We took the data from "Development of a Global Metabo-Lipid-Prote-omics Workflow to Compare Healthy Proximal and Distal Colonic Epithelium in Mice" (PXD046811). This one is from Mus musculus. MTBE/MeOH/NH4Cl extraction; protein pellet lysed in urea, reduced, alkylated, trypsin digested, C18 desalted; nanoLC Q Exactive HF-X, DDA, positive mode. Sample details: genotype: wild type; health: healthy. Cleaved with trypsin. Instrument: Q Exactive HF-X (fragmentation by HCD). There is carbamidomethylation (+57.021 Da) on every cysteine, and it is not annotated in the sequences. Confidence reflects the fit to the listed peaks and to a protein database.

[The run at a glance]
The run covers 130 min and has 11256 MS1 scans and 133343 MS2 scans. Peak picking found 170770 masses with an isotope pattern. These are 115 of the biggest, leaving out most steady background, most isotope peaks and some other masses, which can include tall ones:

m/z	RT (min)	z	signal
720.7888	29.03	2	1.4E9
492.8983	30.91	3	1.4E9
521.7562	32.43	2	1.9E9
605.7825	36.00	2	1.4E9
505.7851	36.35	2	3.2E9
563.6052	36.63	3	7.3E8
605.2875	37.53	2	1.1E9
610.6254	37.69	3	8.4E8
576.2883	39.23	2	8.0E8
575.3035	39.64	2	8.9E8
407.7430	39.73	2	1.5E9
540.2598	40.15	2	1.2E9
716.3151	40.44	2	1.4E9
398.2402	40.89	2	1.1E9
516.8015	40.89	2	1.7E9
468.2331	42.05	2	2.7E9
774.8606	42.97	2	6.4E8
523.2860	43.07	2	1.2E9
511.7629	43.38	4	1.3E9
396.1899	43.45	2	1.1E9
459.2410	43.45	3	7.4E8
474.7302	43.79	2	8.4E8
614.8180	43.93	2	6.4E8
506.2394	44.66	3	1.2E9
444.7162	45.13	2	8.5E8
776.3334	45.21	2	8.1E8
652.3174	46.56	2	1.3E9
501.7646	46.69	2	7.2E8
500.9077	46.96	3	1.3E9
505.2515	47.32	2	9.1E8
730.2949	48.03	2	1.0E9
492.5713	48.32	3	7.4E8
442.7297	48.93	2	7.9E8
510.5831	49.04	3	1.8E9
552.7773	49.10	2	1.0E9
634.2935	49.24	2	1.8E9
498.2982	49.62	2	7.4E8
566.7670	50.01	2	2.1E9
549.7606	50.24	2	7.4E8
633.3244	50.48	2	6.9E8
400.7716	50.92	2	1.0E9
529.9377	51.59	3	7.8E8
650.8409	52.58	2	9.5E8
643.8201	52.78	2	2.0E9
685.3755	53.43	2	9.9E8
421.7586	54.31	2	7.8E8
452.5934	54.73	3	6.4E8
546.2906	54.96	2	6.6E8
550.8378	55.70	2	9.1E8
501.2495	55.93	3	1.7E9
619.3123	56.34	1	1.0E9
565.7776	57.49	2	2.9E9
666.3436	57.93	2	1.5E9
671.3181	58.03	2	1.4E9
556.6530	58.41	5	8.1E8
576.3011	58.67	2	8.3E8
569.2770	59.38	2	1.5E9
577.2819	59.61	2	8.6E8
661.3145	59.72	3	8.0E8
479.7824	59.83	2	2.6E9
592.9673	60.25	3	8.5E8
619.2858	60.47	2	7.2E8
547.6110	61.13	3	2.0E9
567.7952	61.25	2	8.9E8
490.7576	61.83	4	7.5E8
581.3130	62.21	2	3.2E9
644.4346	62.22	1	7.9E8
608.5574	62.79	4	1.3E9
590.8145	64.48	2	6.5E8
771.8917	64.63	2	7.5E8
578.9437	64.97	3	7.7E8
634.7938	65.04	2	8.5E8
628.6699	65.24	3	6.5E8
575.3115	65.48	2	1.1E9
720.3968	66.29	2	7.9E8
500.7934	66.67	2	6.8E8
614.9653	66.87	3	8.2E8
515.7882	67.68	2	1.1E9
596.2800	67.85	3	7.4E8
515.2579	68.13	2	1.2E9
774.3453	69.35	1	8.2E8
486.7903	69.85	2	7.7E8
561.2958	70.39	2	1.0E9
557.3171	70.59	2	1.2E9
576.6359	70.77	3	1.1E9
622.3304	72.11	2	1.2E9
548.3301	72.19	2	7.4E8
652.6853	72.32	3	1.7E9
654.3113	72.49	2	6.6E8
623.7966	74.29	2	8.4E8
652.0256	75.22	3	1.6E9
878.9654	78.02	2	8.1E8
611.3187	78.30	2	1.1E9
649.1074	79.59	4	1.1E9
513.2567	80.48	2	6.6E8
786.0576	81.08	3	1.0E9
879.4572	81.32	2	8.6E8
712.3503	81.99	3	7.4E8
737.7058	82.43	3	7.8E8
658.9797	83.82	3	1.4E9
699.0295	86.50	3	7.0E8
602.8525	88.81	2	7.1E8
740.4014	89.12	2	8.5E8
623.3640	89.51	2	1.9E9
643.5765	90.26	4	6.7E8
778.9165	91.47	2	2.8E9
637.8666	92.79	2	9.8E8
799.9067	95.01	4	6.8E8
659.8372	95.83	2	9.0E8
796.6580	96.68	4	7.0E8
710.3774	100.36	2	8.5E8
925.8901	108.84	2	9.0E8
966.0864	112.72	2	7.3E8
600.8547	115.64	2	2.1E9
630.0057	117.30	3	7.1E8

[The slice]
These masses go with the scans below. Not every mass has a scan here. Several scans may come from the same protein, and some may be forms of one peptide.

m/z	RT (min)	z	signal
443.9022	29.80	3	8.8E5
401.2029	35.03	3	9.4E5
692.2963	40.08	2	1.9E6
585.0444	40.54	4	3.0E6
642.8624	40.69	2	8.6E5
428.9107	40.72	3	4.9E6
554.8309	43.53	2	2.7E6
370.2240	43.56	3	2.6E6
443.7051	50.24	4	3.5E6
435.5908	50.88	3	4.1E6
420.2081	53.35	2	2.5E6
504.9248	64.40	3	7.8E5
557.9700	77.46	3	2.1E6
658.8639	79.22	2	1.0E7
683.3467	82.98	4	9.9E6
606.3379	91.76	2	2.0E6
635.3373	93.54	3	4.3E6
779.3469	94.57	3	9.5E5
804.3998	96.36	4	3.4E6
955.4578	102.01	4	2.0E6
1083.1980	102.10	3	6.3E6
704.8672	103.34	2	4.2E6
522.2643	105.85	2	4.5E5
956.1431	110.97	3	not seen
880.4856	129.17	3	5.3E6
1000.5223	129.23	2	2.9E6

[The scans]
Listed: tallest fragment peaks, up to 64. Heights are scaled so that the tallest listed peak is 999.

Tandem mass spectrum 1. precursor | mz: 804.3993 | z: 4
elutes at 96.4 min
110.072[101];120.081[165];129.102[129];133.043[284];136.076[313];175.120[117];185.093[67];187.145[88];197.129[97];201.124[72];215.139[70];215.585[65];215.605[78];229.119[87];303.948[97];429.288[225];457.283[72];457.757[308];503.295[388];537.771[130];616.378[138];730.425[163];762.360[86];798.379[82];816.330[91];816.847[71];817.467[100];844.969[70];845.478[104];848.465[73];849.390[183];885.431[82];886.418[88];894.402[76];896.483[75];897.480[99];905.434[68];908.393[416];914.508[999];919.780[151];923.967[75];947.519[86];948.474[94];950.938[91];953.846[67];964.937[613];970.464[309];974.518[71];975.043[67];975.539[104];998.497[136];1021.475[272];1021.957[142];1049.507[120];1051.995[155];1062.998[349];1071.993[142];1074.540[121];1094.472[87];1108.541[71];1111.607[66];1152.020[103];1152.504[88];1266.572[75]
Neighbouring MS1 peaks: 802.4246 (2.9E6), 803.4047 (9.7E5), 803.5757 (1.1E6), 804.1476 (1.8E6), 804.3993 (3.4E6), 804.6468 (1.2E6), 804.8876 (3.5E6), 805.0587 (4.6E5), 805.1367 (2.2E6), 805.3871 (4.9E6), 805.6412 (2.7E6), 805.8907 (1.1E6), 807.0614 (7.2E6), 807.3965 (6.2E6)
Top hit: IFTLPGN[Ammonia-loss]CLIYPAHDYHGLTVSTVEEER
Match probability: 35%
Lower-ranked matches: other (65%)
Source protein: Persulfide dioxygenase ETHE1, mitochondrial (Ethe1, Q9DCM0), if the peptide is right
Fragment assignments:
175.120	y1
762.360	y6
849.390	y7
948.474	y8
1049.507	y9
970.464	y17^2
1051.995	y18^2
1108.541	y19^2
886.418	b8
457.283	b4-H2O
1074.540	b19-H2O^2
110.072	imm. H
120.081	imm. F
133.043	imm. C(cam)
136.076	imm. Y

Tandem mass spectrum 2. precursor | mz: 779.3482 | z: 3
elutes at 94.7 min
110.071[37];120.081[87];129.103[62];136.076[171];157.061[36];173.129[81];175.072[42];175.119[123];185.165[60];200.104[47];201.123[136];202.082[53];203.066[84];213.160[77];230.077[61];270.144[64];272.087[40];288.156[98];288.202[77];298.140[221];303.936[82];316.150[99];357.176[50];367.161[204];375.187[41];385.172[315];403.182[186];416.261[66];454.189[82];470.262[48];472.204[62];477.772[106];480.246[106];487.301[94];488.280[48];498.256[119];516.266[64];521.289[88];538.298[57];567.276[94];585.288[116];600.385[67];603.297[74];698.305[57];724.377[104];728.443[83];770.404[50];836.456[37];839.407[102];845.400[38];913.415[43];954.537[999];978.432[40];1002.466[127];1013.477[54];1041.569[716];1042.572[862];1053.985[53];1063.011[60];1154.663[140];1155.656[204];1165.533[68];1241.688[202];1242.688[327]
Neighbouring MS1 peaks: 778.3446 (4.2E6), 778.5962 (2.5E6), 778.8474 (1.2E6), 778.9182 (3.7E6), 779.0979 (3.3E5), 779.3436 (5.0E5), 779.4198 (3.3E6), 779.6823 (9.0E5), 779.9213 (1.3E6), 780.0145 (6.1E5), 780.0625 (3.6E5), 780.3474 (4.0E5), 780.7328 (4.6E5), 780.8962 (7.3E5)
Top hit: NDPENKNDPFYYDWYSLR
Match probability: 90%
Source protein: FXYD domain-containing ion transport regulator 3 (Fxyd3, Q61835)
Fragment assignments:
175.119	y1
288.202	y2
538.298	y4
724.377	y5
839.407	y6
1002.466	y7
1165.533	y8
1053.985	y16^2
230.077	b2
698.305	b6
202.082	a2
120.081	imm. F
136.076	imm. Y

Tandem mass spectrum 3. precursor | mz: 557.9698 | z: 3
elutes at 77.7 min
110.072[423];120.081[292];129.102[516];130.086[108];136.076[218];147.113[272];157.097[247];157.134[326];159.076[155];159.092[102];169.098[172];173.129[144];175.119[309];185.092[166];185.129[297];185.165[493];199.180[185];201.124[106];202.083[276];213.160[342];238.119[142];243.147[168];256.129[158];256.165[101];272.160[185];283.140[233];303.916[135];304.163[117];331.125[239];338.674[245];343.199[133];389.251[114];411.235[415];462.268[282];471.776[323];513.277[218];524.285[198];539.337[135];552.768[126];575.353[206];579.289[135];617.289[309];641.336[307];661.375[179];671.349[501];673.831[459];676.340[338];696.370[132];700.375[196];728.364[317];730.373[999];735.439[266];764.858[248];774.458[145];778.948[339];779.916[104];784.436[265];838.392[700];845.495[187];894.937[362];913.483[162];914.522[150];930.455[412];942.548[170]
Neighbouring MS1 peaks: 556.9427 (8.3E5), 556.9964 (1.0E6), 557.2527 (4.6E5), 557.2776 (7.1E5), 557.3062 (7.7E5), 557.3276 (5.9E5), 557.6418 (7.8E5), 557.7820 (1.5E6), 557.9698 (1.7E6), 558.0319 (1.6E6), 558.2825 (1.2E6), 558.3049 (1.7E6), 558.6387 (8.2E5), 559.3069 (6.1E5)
Top hit: RGGLEAGSPAINLMGVK selected as M+2
Match probability: 85%
Lower-ranked matches: LVILEGELERSEER (10%)
Source protein: Protein mono-ADP-ribosyltransferase PARP9 (Parp9, Q8CAS9)
Fragment assignments, taking the likeliest candidate:
147.113	y1
661.375	y6
774.458	y7
845.495	y8
942.548	y9
471.776	y9^2
700.375	y14^2
513.277	b5
641.336	b7
728.364	b8
129.102	y1-H2O
130.086	y1-NH3

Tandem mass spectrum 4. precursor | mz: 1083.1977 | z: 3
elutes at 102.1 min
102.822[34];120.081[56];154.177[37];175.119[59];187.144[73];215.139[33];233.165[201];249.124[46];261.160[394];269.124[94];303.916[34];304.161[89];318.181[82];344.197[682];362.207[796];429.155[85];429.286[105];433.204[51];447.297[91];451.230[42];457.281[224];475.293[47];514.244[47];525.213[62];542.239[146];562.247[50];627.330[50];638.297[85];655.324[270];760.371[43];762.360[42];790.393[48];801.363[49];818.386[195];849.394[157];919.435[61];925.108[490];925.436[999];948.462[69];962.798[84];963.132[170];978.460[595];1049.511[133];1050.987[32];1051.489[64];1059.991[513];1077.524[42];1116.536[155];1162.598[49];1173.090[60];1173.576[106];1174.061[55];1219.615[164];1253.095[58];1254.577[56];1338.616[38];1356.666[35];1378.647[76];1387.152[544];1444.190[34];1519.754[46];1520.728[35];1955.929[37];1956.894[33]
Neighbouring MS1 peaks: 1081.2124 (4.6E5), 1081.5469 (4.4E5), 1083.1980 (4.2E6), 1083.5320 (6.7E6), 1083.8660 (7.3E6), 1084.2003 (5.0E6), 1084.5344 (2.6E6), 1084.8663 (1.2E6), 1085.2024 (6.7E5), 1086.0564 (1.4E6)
Top hit: IFTLPGNCLIYP[Oxidation]AHDYHGLTVSTVEEER
Match probability: 75%
Lower-ranked matches: other (25%)
Source protein: Persulfide dioxygenase ETHE1, mitochondrial (Ethe1, Q9DCM0), if the peptide is right
Fragment assignments:
175.119	y1
304.161	y2
433.204	y3
562.247	y4
762.360	y6
849.394	y7
948.462	y8
1049.511	y9
1162.598	y10
1219.615	y11
1356.666	y12
1519.754	y13
760.371	y13^2
1955.929	y17
978.460	y17^2
1059.991	y18^2
1116.536	y19^2
1253.095	y21^2
1338.616	y23^2
1387.152	y24^2
962.798	y25^3
261.160	b2
362.207	b3
475.293	b4
1050.987	y18-H2O^2
1051.489	y18-NH3^2
1378.647	y24-NH3^2
344.197	b3-H2O
457.281	b4-H2O
233.165	a2
447.297	a4
1077.524	p-NH3^3
187.144	internal-TL-CO
215.139	internal-TL
249.124	internal-FT
269.124	internal-PGN
429.155	internal-PGNC
542.239	internal-PGNCL
655.324	internal-PGNCLI
120.081	imm. F
963.132	y25^3 13C

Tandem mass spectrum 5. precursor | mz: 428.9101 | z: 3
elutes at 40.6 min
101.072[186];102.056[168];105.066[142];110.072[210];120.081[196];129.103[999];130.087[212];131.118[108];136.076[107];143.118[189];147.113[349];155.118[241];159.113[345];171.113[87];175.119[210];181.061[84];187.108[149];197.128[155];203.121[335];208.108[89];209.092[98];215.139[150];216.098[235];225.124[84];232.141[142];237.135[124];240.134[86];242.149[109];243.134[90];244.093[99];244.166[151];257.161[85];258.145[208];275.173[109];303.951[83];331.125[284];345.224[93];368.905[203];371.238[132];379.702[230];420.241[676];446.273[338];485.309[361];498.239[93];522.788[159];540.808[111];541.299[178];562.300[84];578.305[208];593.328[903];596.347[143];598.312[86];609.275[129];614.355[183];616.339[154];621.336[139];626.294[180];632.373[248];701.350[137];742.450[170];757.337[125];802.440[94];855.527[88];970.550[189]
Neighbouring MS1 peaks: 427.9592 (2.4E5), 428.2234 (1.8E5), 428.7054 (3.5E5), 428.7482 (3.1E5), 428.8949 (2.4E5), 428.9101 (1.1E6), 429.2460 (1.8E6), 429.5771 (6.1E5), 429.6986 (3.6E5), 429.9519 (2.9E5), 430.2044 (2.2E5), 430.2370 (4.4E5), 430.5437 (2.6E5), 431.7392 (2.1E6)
Top hit: VSQDLKEPLQK
Match probability: 99%
Source protein: Bcl-2-like protein 13 (Bcl2l13, P59017)
Fragment assignments:
147.113	y1
275.173	y2
485.309	y4
614.355	y5
742.450	y6
855.527	y7
970.550	y8
593.328	y10^2
187.108	b2
129.103	y1-H2O
130.087	y1-NH3
257.161	y2-H2O
258.145	y2-NH3
596.347	y5-H2O
540.808	y9-H2O^2
541.299	y9-NH3^2
159.113	a2
331.125	internal-SQD
101.072	imm. Q
102.056	imm. E

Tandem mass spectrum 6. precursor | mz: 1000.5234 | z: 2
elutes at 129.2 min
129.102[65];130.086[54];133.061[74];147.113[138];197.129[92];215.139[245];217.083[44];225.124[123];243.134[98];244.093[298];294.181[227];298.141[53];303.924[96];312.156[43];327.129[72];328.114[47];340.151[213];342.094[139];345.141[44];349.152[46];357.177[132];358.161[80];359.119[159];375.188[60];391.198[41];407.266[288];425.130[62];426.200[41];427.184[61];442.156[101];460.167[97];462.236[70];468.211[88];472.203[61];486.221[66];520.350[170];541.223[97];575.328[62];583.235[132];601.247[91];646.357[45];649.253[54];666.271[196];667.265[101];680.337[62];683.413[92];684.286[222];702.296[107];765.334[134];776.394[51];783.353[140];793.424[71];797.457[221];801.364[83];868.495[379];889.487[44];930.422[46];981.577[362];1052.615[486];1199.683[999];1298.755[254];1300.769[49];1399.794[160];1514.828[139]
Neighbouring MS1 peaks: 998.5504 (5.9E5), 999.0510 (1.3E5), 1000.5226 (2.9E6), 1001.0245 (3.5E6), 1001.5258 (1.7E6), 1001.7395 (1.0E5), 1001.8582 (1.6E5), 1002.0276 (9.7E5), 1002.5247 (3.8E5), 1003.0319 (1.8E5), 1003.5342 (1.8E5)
Top hit: ELDQDTVFALANYILFK
Match probability: 99%
Source protein: Alpha-1-antitrypsin 1-2 (Serpina1b, P22599)
Fragment assignments:
147.113	y1
294.181	y2
407.266	y3
520.350	y4
683.413	y5
797.457	y6
868.495	y7
981.577	y8
1052.615	y9
1199.683	y10
1298.755	y11
1399.794	y12
1514.828	y13
243.134	b2
358.161	b3
486.221	b4
601.247	b5
702.296	b6
801.364	b7
129.102	y1-H2O
130.086	y1-NH3
225.124	b2-H2O
340.151	b3-H2O
468.211	b4-H2O
583.235	b5-H2O
684.286	b6-H2O
783.353	b7-H2O
930.422	b8-H2O
215.139	a2
217.083	internal-DT
244.093	internal-DQ
327.129	internal-QDT-H2O
345.141	internal-QDT
349.152	internal-ANY
357.177	internal-LDQ
359.119	internal-DQD
391.198	internal-NYI
460.167	internal-DQDT
462.236	internal-LANY
472.203	internal-LDQD

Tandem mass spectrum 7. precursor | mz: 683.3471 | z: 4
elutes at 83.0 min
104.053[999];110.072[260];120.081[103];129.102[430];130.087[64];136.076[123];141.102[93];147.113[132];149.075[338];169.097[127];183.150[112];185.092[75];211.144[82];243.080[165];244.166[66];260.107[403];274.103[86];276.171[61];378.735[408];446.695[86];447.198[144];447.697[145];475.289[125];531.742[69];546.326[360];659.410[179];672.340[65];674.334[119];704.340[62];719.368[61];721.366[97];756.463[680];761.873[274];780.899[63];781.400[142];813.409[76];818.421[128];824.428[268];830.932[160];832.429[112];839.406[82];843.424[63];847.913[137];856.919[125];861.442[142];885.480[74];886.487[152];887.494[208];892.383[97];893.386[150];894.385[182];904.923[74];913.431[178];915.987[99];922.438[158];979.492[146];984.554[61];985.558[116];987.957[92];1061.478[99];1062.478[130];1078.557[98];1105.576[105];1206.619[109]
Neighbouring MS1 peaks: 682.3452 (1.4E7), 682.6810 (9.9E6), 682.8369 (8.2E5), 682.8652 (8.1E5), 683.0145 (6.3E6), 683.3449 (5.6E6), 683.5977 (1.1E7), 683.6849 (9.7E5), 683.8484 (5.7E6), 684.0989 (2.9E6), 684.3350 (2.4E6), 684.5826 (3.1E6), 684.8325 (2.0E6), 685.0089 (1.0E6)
Top hit: MQTTIKENVDNLHTSMMPLATNLK
Match probability: 99%
Source protein: Apolipoprotein A-IV (Apoa4, P06728)
Fragment assignments:
147.113	y1
475.289	y4
546.326	y5
659.410	y6
756.463	y7
378.735	y7^2
1105.576	y10
1206.619	y11
672.340	y12^2
843.424	y15^2
1078.557	y19^2
719.368	y19^3
824.428	y22^3
260.107	b2
832.429	b7
813.409	b14^2
856.919	b15^2
922.438	b16^2
987.957	b17^2
129.102	y1-H2O
130.087	y1-NH3
243.080	b2-NH3
847.913	b15-H2O^2
913.431	b16-H2O^2
183.150	internal-PL-CO
211.144	internal-PL
104.053	imm. M
110.072	imm. H

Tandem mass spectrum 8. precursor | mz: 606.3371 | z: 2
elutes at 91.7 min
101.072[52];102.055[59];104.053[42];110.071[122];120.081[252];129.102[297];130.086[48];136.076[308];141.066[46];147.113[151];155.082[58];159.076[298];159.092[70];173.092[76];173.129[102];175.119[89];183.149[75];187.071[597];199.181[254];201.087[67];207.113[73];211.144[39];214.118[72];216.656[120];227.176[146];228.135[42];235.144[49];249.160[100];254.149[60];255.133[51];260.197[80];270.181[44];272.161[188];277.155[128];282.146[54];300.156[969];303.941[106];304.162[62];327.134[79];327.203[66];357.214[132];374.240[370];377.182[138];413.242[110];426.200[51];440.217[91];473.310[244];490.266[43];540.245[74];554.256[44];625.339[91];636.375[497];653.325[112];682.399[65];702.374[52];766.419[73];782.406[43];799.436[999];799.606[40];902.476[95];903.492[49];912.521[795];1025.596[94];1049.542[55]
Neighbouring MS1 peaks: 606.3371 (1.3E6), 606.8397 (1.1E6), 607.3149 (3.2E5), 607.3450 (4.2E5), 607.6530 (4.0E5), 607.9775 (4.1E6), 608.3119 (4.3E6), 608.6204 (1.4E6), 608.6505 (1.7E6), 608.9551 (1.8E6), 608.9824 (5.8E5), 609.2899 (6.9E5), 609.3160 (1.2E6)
Top hit: DAILYYVNLK
Match probability: 99%
Source protein: Alpha-1B-glycoprotein (A1bg, Q19LI2)
Fragment assignments:
147.113	y1
260.197	y2
374.240	y3
473.310	y4
636.375	y5
799.436	y6
912.521	y7
1025.596	y8
187.071	b2
300.156	b3
413.242	b4
129.102	y1-H2O
130.086	y1-NH3
357.214	y3-NH3
782.406	y6-NH3
282.146	b3-H2O
159.076	a2
272.161	a3
199.181	internal-IL-CO
214.118	internal-VN
227.176	internal-IL
228.135	internal-NL
249.160	internal-LY-CO
277.155	internal-LY
327.134	internal-YY
327.203	internal-VNL
377.182	internal-YVN
426.200	internal-YYV
440.217	internal-LYY
490.266	internal-YVNL
540.245	internal-YYVN
136.076	imm. Y

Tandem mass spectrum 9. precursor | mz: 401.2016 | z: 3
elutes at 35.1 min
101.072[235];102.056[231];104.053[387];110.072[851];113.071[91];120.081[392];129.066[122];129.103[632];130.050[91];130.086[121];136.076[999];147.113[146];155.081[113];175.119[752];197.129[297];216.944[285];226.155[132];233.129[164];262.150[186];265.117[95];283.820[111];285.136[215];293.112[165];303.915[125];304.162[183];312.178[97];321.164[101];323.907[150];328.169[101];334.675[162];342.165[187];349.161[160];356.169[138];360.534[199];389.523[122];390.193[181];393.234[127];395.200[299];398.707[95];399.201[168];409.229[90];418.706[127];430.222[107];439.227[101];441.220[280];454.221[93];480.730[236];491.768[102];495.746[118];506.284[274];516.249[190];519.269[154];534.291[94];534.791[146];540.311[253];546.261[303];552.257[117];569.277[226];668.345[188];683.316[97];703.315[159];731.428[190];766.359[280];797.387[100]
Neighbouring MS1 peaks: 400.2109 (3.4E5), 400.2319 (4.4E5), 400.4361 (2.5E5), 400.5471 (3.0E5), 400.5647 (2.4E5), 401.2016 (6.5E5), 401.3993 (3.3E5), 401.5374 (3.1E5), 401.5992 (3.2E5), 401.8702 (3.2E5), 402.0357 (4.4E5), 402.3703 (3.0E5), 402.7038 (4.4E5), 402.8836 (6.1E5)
Top hit: QLYEVQHER
Match probability: 90%
Source protein: 2'-5'-oligoadenylate synthase 1A (Oas1a, P11928)
Fragment assignments:
175.119	y1
304.162	y2
441.220	y3
569.277	y4
668.345	y5
334.675	y5^2
797.387	y6
399.201	y6^2
480.730	y7^2
552.257	y4-NH3
390.193	y6-H2O^2
516.249	b4-H2O
101.072	a1
395.200	p-H2O^3
102.056	imm. E
110.072	imm. H
136.076	imm. Y

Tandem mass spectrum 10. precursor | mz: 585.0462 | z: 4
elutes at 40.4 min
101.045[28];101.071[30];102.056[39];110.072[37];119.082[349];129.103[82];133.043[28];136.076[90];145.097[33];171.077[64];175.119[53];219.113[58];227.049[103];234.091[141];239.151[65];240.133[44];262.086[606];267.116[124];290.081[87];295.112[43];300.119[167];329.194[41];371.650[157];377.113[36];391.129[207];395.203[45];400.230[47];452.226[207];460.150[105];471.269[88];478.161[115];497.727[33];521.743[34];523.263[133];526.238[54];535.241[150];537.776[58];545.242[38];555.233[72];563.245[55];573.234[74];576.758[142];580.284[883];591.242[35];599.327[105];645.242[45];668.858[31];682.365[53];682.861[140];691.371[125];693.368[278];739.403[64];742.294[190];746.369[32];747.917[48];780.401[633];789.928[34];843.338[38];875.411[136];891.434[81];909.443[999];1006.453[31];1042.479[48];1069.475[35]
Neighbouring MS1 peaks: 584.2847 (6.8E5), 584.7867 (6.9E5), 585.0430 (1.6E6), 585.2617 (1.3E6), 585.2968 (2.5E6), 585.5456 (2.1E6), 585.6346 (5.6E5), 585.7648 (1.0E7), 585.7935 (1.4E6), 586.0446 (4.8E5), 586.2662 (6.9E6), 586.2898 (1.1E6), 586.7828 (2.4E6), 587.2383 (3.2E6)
Top hit: QKPSHRPGEGPPLITPGSAHNC
Match probability: 90%
Source protein: FXYD domain-containing ion transport regulator 3 (Fxyd3, Q61835)
Fragment assignments:
645.242	y6
742.294	y7
371.650	y7^2
843.338	y8
537.776	b10^2
691.371	b13^2
747.917	b14^2
682.365	b20^3
239.151	b2-H2O
240.133	b2-NH3
682.861	b13-NH3^2
739.403	b14-NH3^2
789.928	b15-NH3^2
101.071	a1
102.056	imm. E
110.072	imm. H
133.043	imm. C(cam)
Another precursor seems to contribute: TCESLGAGGYR/2 at m/z 585.77, with y1 175.119, b2 262.086, b3 391.129, y3 395.203, y4 452.226, b4 478.161, y5 523.263, y6 580.284, b5 591.242, y7 693.368, y8 780.401, y9 909.443, y10 1069.475

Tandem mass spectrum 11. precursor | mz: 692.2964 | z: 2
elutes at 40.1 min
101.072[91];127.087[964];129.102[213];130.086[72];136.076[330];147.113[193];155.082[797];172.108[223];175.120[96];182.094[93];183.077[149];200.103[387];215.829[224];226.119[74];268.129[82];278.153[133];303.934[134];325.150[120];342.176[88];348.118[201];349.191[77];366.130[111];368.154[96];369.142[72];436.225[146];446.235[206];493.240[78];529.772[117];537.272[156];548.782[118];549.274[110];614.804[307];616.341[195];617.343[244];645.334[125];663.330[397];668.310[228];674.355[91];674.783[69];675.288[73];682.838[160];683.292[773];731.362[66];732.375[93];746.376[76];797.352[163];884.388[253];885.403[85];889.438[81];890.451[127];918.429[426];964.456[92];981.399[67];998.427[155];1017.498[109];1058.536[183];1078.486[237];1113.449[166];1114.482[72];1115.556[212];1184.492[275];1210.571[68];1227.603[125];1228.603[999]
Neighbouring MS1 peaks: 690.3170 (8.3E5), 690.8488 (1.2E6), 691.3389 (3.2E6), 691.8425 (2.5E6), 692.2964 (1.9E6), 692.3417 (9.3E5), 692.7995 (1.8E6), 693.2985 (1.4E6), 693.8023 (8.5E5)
Top hit: QAADNSEMTSAMK
Match probability: 99%
Source protein: Transcriptional regulator ATRX (Atrx, Q61687)
Fragment assignments:
147.113	y1
278.153	y2
349.191	y3
436.225	y4
537.272	y5
668.310	y6
797.352	y7
884.388	y8
998.427	y9
1113.449	y10
1184.492	y11
200.103	b2
129.102	y1-H2O
130.086	y1-NH3
981.399	y9-NH3
182.094	b2-H2O
183.077	b2-NH3
368.154	b4-H2O
369.142	b4-NH3
101.072	a1
172.108	a2
683.292	p-H2O^2

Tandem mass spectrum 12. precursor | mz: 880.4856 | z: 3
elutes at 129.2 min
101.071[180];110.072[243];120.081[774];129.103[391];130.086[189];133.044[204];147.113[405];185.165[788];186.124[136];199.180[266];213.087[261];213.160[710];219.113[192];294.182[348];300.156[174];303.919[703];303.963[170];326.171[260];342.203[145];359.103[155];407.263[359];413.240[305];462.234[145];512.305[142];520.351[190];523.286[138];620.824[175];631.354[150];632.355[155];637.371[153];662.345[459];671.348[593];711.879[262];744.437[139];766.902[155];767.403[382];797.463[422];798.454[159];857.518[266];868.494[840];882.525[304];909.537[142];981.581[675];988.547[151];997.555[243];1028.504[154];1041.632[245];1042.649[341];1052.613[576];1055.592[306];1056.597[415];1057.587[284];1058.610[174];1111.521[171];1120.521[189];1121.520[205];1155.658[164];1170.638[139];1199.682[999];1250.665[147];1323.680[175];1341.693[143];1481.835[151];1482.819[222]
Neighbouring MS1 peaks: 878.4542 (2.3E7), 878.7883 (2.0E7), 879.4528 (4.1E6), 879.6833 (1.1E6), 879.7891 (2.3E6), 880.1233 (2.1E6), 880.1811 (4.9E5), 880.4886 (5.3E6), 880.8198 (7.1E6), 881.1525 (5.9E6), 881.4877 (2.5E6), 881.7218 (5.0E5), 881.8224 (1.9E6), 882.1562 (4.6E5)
Against scan 6, this peptide measures about 639.40 Da heavier. Recurring here: scan 6's y2, y3, y4, y6, y7, y8, y9 and y10. Shifted by that mass: that scan's b2 to 882.525 (b8 here), b3 to 997.555 (b9 here), b6 to 1341.693 (b12 here).
Top hit: IVEAVKELDQDTVFALANYILFK
Match probability: 99%
Source protein: Alpha-1-antitrypsin 1-2 (Serpina1b, P22599)
Fragment assignments:
147.113	y1
294.182	y2
407.263	y3
520.351	y4
797.463	y6
868.494	y7
981.581	y8
1052.613	y9
1199.682	y10
213.160	b2
342.203	b3
413.240	b4
512.305	b5
882.525	b8
997.555	b9
620.824	b11^2
1341.693	b12
671.348	b12^2
129.103	y1-H2O
130.086	y1-NH3
1323.680	b12-H2O
662.345	b12-H2O^2
711.879	b13-H2O^2
185.165	a2
219.113	internal-FA
300.156	internal-VEA
462.234	internal-LANY
101.071	imm. Q
120.081	imm. F

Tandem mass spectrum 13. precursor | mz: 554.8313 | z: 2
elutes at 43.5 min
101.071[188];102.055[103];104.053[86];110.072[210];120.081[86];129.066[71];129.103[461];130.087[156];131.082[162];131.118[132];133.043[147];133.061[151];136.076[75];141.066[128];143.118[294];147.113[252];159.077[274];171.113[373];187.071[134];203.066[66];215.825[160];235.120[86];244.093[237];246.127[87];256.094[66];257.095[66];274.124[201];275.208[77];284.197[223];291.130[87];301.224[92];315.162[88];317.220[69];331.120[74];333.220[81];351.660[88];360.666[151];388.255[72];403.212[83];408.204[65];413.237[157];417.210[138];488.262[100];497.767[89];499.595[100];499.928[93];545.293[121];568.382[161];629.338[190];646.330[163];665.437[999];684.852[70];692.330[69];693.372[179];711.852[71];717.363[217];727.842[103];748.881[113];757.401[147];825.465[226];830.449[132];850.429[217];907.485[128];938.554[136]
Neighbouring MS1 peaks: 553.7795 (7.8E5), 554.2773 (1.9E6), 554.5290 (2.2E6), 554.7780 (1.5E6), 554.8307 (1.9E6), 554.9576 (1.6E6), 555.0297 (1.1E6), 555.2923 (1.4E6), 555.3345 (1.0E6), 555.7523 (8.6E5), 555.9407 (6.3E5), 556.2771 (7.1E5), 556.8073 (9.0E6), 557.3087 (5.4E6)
Top hit: AVLCPPPVKK
Match probability: 99%
Source protein: Ras-related C3 botulinum toxin substrate 1 (Rac1, P63001) (or a close relative)
Fragment assignments:
147.113	y1
275.208	y2
568.382	y5
665.437	y6
333.220	y6^2
825.465	y7
413.237	y7^2
938.554	y8
171.113	b2
284.197	b3
129.103	y1-H2O
130.087	y1-NH3
143.118	a2
133.043	imm. C(cam)
Another precursor seems to contribute: HALHCTILASAGQQR/3 at m/z 554.96, with y4 488.262, y6 646.330, y7 717.363, y8 830.449

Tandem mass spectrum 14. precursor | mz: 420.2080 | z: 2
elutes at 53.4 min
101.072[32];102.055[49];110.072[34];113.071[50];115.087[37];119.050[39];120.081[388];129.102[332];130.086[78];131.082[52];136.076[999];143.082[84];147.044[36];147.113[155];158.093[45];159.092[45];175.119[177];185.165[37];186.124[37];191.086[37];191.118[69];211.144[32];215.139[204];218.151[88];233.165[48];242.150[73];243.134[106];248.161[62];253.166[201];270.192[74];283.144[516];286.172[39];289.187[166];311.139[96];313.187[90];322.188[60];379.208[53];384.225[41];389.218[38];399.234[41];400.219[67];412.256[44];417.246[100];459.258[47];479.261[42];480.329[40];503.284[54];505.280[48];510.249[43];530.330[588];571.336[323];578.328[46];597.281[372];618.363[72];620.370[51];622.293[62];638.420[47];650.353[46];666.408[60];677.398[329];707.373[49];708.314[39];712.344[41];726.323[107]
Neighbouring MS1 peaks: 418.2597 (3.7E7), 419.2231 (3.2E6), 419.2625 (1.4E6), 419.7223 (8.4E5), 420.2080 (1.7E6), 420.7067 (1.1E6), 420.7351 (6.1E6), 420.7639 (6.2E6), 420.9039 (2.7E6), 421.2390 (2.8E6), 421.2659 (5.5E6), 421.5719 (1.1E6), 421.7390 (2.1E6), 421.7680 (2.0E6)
Top hit: LESMGFR
Match probability: 99%
Source protein: Trafficking protein particle complex subunit 6B (Trappc6b, Q9D289)
Fragment assignments:
175.119	y1
322.188	y2
379.208	y3
510.249	y4
597.281	y5
726.323	y6
243.134	b2
158.093	y1-NH3
708.314	y6-H2O
215.139	a2
102.055	imm. E
120.081	imm. F
Another precursor seems to contribute: YFLQAAK/2 at m/z 420.74, with y1 147.113, y2 218.151, y3 289.187, b2 311.139, y4 417.246, y5 530.330, y6 677.398

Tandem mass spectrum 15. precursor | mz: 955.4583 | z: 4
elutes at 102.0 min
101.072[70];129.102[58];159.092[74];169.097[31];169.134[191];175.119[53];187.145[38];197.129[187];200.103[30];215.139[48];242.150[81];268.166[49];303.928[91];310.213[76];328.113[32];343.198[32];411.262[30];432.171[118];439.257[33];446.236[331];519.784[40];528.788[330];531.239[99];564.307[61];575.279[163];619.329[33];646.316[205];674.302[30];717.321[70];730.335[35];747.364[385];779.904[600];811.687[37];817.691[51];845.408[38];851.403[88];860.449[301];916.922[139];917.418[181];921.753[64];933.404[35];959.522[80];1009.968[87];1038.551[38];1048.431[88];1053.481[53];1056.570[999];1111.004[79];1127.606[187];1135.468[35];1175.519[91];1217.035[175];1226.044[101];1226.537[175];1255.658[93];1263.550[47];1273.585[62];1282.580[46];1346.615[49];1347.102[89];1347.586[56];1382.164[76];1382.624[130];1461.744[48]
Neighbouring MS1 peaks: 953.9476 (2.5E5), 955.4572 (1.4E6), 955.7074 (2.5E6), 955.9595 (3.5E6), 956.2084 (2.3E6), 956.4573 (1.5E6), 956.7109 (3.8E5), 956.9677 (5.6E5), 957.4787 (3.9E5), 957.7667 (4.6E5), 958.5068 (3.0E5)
Top hit: YMHVWSEDSKPVELMWSDETLQAPVLTAEPSSR
Match probability: 99%
Source protein: Alpha-1B-glycoprotein (A1bg, Q19LI2)
Fragment assignments:
175.119	y1
446.236	y4
575.279	y5
646.316	y6
747.364	y7
860.449	y8
959.522	y9
1056.570	y10
528.788	y10^2
1127.606	y11
564.307	y11^2
1255.658	y12
432.171	b3
531.239	b4
717.321	b5
933.404	b7
1048.431	b8
1263.550	b10
730.335	b12^2
851.403	b14^2
916.922	b15^2
1009.968	b16^2
1053.481	b17^2
1111.004	b18^2
1175.519	b19^2
1226.044	b20^2
817.691	b20^3
1282.580	b21^2
1346.615	b22^2
921.753	b23^3
1038.551	y10-H2O
519.784	y10-H2O^2
619.329	y12-H2O^2
1217.035	b20-H2O^2
1273.585	b21-H2O^2
169.097	internal-AP
169.134	internal-PV-CO
187.145	internal-TL-CO
197.129	internal-PV
200.103	internal-QA
215.139	internal-TL
242.150	internal-LQ
268.166	internal-APV
310.213	internal-PVL
343.198	internal-TLQ
411.262	internal-PVLT
439.257	internal-PVEL
101.072	imm. Q
159.092	imm. W
917.418	b15^2 13C
1226.537	b20^2 13C

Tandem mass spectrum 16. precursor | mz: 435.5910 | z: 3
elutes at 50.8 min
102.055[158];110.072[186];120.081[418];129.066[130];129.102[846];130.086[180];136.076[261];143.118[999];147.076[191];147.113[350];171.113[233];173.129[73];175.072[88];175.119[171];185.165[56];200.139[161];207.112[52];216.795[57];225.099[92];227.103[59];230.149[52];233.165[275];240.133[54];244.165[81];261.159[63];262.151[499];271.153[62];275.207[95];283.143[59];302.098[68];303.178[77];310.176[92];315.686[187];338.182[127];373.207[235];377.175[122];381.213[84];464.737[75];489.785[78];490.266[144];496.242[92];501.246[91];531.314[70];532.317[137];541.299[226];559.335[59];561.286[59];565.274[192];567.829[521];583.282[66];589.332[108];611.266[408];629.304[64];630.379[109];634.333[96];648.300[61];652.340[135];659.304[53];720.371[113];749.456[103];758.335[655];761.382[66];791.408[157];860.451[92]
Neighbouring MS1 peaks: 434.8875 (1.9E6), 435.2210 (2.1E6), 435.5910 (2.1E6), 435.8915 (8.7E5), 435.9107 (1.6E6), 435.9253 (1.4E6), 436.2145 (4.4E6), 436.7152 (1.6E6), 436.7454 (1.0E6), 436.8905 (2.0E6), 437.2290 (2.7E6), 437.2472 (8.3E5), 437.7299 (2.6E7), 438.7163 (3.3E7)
Top hit: GIAGEKFDIVKK
Match probability: 90%
Source protein: Arfaptin-2 (Arfip2, Q8K221)
Fragment assignments:
147.113	y1
275.207	y2
749.456	y6
532.317	y9^2
567.829	y10^2
171.113	b2
129.102	y1-H2O
130.086	y1-NH3
143.118	a2
102.055	imm. E
120.081	imm. F
Another precursor seems to contribute: SSLSHAMVIDSR/3 at m/z 434.89, with b2 175.072, y1 175.119, y2 262.151, y3 377.175, y4 490.266, b6 583.282, y5 589.332, y6 720.371, y7 791.408

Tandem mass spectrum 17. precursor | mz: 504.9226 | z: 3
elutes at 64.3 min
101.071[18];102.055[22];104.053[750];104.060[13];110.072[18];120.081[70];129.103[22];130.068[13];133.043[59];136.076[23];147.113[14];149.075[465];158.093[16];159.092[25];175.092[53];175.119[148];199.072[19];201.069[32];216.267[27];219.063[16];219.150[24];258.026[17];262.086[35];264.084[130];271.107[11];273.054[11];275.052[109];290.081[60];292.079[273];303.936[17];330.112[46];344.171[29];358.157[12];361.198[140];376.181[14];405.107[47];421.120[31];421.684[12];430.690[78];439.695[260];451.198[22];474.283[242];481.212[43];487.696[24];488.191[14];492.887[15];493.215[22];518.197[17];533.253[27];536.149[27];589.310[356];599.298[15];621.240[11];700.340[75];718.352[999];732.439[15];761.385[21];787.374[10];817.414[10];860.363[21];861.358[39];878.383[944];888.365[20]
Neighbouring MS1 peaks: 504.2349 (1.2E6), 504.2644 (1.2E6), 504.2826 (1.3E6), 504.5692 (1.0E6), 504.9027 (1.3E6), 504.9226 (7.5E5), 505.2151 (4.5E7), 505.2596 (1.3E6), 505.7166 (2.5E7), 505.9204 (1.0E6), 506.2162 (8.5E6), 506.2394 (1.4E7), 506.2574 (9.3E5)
Top hit: TSQLQEALLHCGR
Match probability: 60%
Lower-ranked matches: other (40%)
Source protein: Dystonin (Dst, Q91ZU6), if the peptide is right
Fragment assignments:
175.119	y1
158.093	y1-NH3
101.071	imm. Q
102.055	imm. E
110.072	imm. H
133.043	imm. C(cam)
Another precursor seems to contribute: MCEDLWR/2 at m/z 505.22, with b2 292.079, y2 361.198, b3 421.120, y3 474.283, b4 536.149, y4 589.310, y5 718.352, y6 878.383

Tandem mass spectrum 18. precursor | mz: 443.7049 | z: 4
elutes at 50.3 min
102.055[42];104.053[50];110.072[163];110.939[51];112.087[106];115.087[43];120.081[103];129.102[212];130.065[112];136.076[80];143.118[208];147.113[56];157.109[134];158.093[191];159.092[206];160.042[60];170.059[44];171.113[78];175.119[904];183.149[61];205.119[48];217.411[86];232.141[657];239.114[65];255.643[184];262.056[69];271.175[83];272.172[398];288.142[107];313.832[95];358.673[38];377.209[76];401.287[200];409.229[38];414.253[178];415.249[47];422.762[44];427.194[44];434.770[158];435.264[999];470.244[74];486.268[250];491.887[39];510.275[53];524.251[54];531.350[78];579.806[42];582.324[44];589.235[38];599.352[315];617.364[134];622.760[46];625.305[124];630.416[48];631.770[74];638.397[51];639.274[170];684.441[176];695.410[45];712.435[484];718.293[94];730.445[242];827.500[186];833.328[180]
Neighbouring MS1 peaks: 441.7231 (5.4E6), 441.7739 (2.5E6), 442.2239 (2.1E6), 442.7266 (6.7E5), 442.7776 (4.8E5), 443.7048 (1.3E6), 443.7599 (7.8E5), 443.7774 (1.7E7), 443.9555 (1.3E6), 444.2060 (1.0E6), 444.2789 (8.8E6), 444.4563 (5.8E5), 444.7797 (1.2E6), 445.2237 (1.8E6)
Top hit: MREWDDWKDTHPR
Match probability: 99%
Source protein: Immunoglobulin-binding protein 1 (Igbp1, Q61249)
Fragment assignments:
175.119	y1
272.172	y2
409.229	y3
205.119	y3^2
510.275	y4
255.643	y4^2
625.305	y5
377.209	y6^2
470.244	y7^2
313.832	y7^3
718.293	b5
833.328	b6
631.770	b9^2
157.109	y1-H2O
158.093	y1-NH3
622.760	b9-H2O^2
102.055	imm. E
104.053	imm. M
110.072	imm. H
112.087	imm. R-NH3
159.092	imm. W

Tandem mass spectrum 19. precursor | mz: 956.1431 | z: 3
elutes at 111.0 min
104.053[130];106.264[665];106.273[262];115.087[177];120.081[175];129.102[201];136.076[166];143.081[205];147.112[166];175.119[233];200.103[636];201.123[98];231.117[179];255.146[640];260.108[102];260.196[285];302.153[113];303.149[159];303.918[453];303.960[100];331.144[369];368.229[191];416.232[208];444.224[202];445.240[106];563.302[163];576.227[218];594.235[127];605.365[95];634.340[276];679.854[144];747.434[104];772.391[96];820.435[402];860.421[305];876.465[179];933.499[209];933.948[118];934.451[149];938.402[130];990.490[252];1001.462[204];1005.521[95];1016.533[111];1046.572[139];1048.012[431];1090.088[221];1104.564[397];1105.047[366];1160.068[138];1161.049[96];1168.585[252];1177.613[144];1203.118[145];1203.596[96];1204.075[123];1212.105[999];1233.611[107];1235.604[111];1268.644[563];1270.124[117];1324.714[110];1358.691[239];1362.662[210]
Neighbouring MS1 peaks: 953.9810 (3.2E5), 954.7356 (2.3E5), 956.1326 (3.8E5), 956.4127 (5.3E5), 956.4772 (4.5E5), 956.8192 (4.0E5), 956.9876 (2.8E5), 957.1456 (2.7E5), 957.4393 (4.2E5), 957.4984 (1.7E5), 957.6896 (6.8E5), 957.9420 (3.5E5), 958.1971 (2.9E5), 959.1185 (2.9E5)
Top hit: AAGMLSQLDLFSRNEDLEEIASTDLK
Match probability: 99%
Source protein: Immunoglobulin-binding protein 1 (Igbp1, Q61249)
Fragment assignments:
147.112	y1
260.196	y2
563.302	y5
634.340	y6
747.434	y7
876.465	y8
1005.521	y9
1233.611	y11
1362.662	y12
860.421	y15^2
933.948	y16^2
990.490	y17^2
1048.012	y18^2
1104.564	y19^2
1168.585	y20^2
1212.105	y21^2
1268.644	y22^2
143.081	b2
200.103	b3
331.144	b4
444.224	b5
772.391	b8
129.102	y1-H2O
1160.068	y20-NH3^2
1203.596	y21-NH3^2
115.087	a2
303.149	a4
416.232	a5
201.123	internal-LS
260.108	internal-AGM
302.153	internal-GML
104.053	imm. M
120.081	imm. F
934.451	y16^2 13C

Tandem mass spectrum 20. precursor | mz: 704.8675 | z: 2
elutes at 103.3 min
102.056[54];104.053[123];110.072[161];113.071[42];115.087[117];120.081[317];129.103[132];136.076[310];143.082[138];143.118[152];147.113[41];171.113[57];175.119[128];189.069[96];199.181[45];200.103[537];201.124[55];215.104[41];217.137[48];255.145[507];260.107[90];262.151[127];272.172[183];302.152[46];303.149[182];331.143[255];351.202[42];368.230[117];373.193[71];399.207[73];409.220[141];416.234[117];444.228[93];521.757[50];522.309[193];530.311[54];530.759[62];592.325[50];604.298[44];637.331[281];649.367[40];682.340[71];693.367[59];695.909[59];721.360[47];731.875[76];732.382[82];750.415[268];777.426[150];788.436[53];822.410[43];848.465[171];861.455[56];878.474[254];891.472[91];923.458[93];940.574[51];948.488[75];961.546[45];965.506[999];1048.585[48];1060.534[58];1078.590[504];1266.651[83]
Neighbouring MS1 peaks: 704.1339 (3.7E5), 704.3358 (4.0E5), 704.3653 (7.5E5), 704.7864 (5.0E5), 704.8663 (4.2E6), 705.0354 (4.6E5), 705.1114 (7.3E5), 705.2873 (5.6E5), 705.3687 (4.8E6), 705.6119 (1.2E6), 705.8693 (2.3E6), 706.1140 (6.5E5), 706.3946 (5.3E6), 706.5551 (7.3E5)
Against scan 19, the neutral mass is about 1457.69 Da lighter. Shared peaks include that scan's b2, b3, b4 and b5.
Top hit: AAGMLSQLDLFSR
Match probability: 99%
Source protein: Immunoglobulin-binding protein 1 (Igbp1, Q61249)
Fragment assignments:
175.119	y1
262.151	y2
409.220	y3
522.309	y4
637.331	y5
750.415	y6
878.474	y7
965.506	y8
1078.590	y9
1266.651	y11
143.082	b2
200.103	b3
331.143	b4
444.228	b5
861.455	y7-NH3
948.488	y8-NH3
115.087	a2
303.149	a4
416.234	a5
189.069	internal-GM
201.124	internal-LS
260.107	internal-AGM
302.152	internal-GML
373.193	internal-AGML
104.053	imm. M
120.081	imm. F
Another precursor seems to contribute: VDFSLAGALNAGFK/2 at m/z 705.38, with y1 147.113, b2 215.104, y3 351.202, y6 649.367, y8 777.426, y9 848.465, y10 961.546, y11 1048.585

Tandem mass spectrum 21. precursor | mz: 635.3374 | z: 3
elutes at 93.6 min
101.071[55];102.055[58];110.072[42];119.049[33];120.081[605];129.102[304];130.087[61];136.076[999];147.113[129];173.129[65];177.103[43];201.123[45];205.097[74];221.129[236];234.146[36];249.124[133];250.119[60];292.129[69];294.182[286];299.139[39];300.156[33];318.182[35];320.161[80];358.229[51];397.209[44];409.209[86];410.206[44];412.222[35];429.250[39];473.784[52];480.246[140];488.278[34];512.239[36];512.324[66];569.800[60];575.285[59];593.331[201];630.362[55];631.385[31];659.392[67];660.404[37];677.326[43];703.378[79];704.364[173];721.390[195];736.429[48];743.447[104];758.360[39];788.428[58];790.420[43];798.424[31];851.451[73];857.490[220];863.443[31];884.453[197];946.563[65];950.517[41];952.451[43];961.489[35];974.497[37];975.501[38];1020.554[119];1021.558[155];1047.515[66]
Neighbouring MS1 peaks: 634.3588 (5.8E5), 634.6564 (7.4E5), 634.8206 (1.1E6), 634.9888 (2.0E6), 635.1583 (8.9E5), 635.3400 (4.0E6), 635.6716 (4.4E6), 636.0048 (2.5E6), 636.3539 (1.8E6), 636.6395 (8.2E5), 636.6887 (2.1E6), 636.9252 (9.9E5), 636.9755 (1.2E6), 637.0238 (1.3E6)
Top hit: FGIKPSINYYQLADFK
Match probability: 99%
Source protein: Ribonuclease T2-B (Rnaset2b, C0HKG6)
Fragment assignments:
147.113	y1
294.182	y2
409.209	y3
480.246	y4
593.331	y5
721.390	y6
884.453	y7
1047.515	y8
205.097	b2
318.182	b3
630.362	b6
743.447	b7
857.490	b8
429.250	b8^2
1020.554	b9
129.102	y1-H2O
130.087	y1-NH3
703.378	y6-H2O
704.364	y6-NH3
177.103	a2
173.129	internal-SI-CO
201.123	internal-SI
292.129	internal-YQ
300.156	internal-LAD
412.222	internal-PSIN
575.285	internal-PSINY
101.071	imm. Q
120.081	imm. F
136.076	imm. Y

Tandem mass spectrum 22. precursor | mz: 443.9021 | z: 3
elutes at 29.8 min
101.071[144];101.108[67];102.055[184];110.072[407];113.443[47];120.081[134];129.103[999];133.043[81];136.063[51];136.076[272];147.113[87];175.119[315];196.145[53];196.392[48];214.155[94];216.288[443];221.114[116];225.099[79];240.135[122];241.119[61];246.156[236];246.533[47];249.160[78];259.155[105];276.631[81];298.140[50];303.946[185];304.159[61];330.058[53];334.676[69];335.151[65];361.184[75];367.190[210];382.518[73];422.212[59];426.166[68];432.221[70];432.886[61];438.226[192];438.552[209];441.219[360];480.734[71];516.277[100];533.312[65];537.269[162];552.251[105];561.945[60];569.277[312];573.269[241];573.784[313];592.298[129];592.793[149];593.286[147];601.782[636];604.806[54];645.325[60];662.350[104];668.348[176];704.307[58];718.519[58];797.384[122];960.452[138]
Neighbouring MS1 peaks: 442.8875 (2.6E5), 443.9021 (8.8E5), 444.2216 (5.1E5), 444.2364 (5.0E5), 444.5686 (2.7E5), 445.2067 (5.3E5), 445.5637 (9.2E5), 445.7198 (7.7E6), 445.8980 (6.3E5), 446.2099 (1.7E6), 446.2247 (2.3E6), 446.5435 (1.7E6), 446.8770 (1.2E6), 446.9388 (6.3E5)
Compared with scan 9, the neutral mass is about 128.10 Da heavier. Shared peaks include scan 9's y1, y2, y3, y4, y5, y5^2, y6 and y7^2.
Top hit: KQLYEVQHER
Match probability: 99%
Source protein: 2'-5'-oligoadenylate synthase 1A (Oas1a, P11928)
Fragment assignments:
175.119	y1
304.159	y2
441.219	y3
221.114	y3^2
569.277	y4
668.348	y5
334.676	y5^2
797.384	y6
960.452	y7
480.734	y7^2
537.269	y8^2
533.312	b4
662.350	b5
552.251	y4-NH3
276.631	y4-NH3^2
592.298	y9-H2O^2
592.793	y9-NH3^2
240.135	b2-NH3
516.277	b4-NH3
645.325	b5-NH3
101.108	a1
438.226	p-NH3^3
101.071	imm. Q
102.055	imm. E
110.072	imm. H
136.076	imm. Y

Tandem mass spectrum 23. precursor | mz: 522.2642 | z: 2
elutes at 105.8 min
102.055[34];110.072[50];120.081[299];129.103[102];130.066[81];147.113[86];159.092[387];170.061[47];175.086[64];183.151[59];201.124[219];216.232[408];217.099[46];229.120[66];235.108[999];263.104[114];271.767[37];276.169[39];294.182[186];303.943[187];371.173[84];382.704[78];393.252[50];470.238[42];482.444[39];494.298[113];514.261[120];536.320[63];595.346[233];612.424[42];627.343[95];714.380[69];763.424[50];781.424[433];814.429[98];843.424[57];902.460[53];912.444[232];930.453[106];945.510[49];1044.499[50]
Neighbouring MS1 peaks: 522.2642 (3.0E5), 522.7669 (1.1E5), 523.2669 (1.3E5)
Top hit: DFWTTVFK
Match probability: 99%
Source protein: Trafficking protein particle complex subunit 6B (Trappc6b, Q9D289)
Fragment assignments:
147.113	y1
294.182	y2
393.252	y3
494.298	y4
595.346	y5
781.424	y6
263.104	b2
129.103	y1-H2O
276.169	y2-H2O
382.704	y6-NH3^2
235.108	a2
201.124	internal-TV
120.081	imm. F
159.092	imm. W

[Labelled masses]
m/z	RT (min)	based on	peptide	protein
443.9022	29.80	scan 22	KQLYEVQHER	Oas1a
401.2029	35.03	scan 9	QLYEVQHER	Oas1a
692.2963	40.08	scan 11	QAADNSEMTSAMK	Atrx
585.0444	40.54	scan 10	QKPSHRPGEGPPLITPGSAHNC	Fxyd3
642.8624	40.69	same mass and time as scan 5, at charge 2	VSQDLKEPLQK	Bcl2l13
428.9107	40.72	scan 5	VSQDLKEPLQK	Bcl2l13
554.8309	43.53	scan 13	AVLCPPPVKK	Rac1 (or a close relative)
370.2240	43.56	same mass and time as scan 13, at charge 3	AVLCPPPVKK	Rac1 (or a close relative)
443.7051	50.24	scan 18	MREWDDWKDTHPR	Igbp1
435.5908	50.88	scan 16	GIAGEKFDIVKK	Arfip2
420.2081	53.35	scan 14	LESMGFR	Trappc6b
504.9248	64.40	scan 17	TSQLQEALLHCGR (uncertain)	Dst, if the peptide is right
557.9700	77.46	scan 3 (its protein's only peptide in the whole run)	RGGLEAGSPAINLMGVK selected as M+2	Parp9 (rests on one peptide)
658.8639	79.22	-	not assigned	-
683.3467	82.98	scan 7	MQTTIKENVDNLHTSMMPLATNLK	Apoa4
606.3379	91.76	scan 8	DAILYYVNLK	A1bg
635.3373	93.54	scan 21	FGIKPSINYYQLADFK	Rnaset2b
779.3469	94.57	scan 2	NDPENKNDPFYYDWYSLR	Fxyd3
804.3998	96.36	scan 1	IFTLPGN[Ammonia-loss]CLIYPAHDYHGLTVSTVEEER (only a guess)	Ethe1, if the peptide is right
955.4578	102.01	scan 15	YMHVWSEDSKPVELMWSDETLQAPVLTAEPSSR	A1bg
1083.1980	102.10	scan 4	IFTLPGNCLIYP[Oxidation]AHDYHGLTVSTVEEER (uncertain)	Ethe1, if the peptide is right
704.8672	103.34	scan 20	AAGMLSQLDLFSR	Igbp1
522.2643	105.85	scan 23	DFWTTVFK	Trappc6b
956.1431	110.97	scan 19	AAGMLSQLDLFSRNEDLEEIASTDLK	Igbp1
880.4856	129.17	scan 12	IVEAVKELDQDTVFALANYILFK	Serpina1b
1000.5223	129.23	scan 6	ELDQDTVFALANYILFK	Serpina1b

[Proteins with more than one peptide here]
- Scans 2 and 10: 2 peptides of FXYD domain-containing ion transport regulator 3 (Fxyd3, Q61835). These scans cover residues 21-38 and 67-88 of its 88 residues.
- Scans 6 and 12: 2 peptides of Alpha-1-antitrypsin 1-2 (Serpina1b, P22599). These scans cover residues 187-209 of its 413 residues.
- Scans 8 and 15: 2 peptides of Alpha-1B-glycoprotein (A1bg, Q19LI2). These scans cover residues 273-282 and 299-331 of its 512 residues.
- Scans 9 and 22: 2 peptides of 2'-5'-oligoadenylate synthase 1A (Oas1a, P11928). These scans cover residues 105-114 of its 367 residues.
- Scans 14 and 23: 2 peptides of Trafficking protein particle complex subunit 6B (Trappc6b, Q9D289). These scans cover residues 36-42 and 71-78 of its 158 residues.
- Scans 18, 19 and 20: 3 peptides of Immunoglobulin-binding protein 1 (Igbp1, Q61249). These scans cover residues 53-78 and 319-331 of its 340 residues.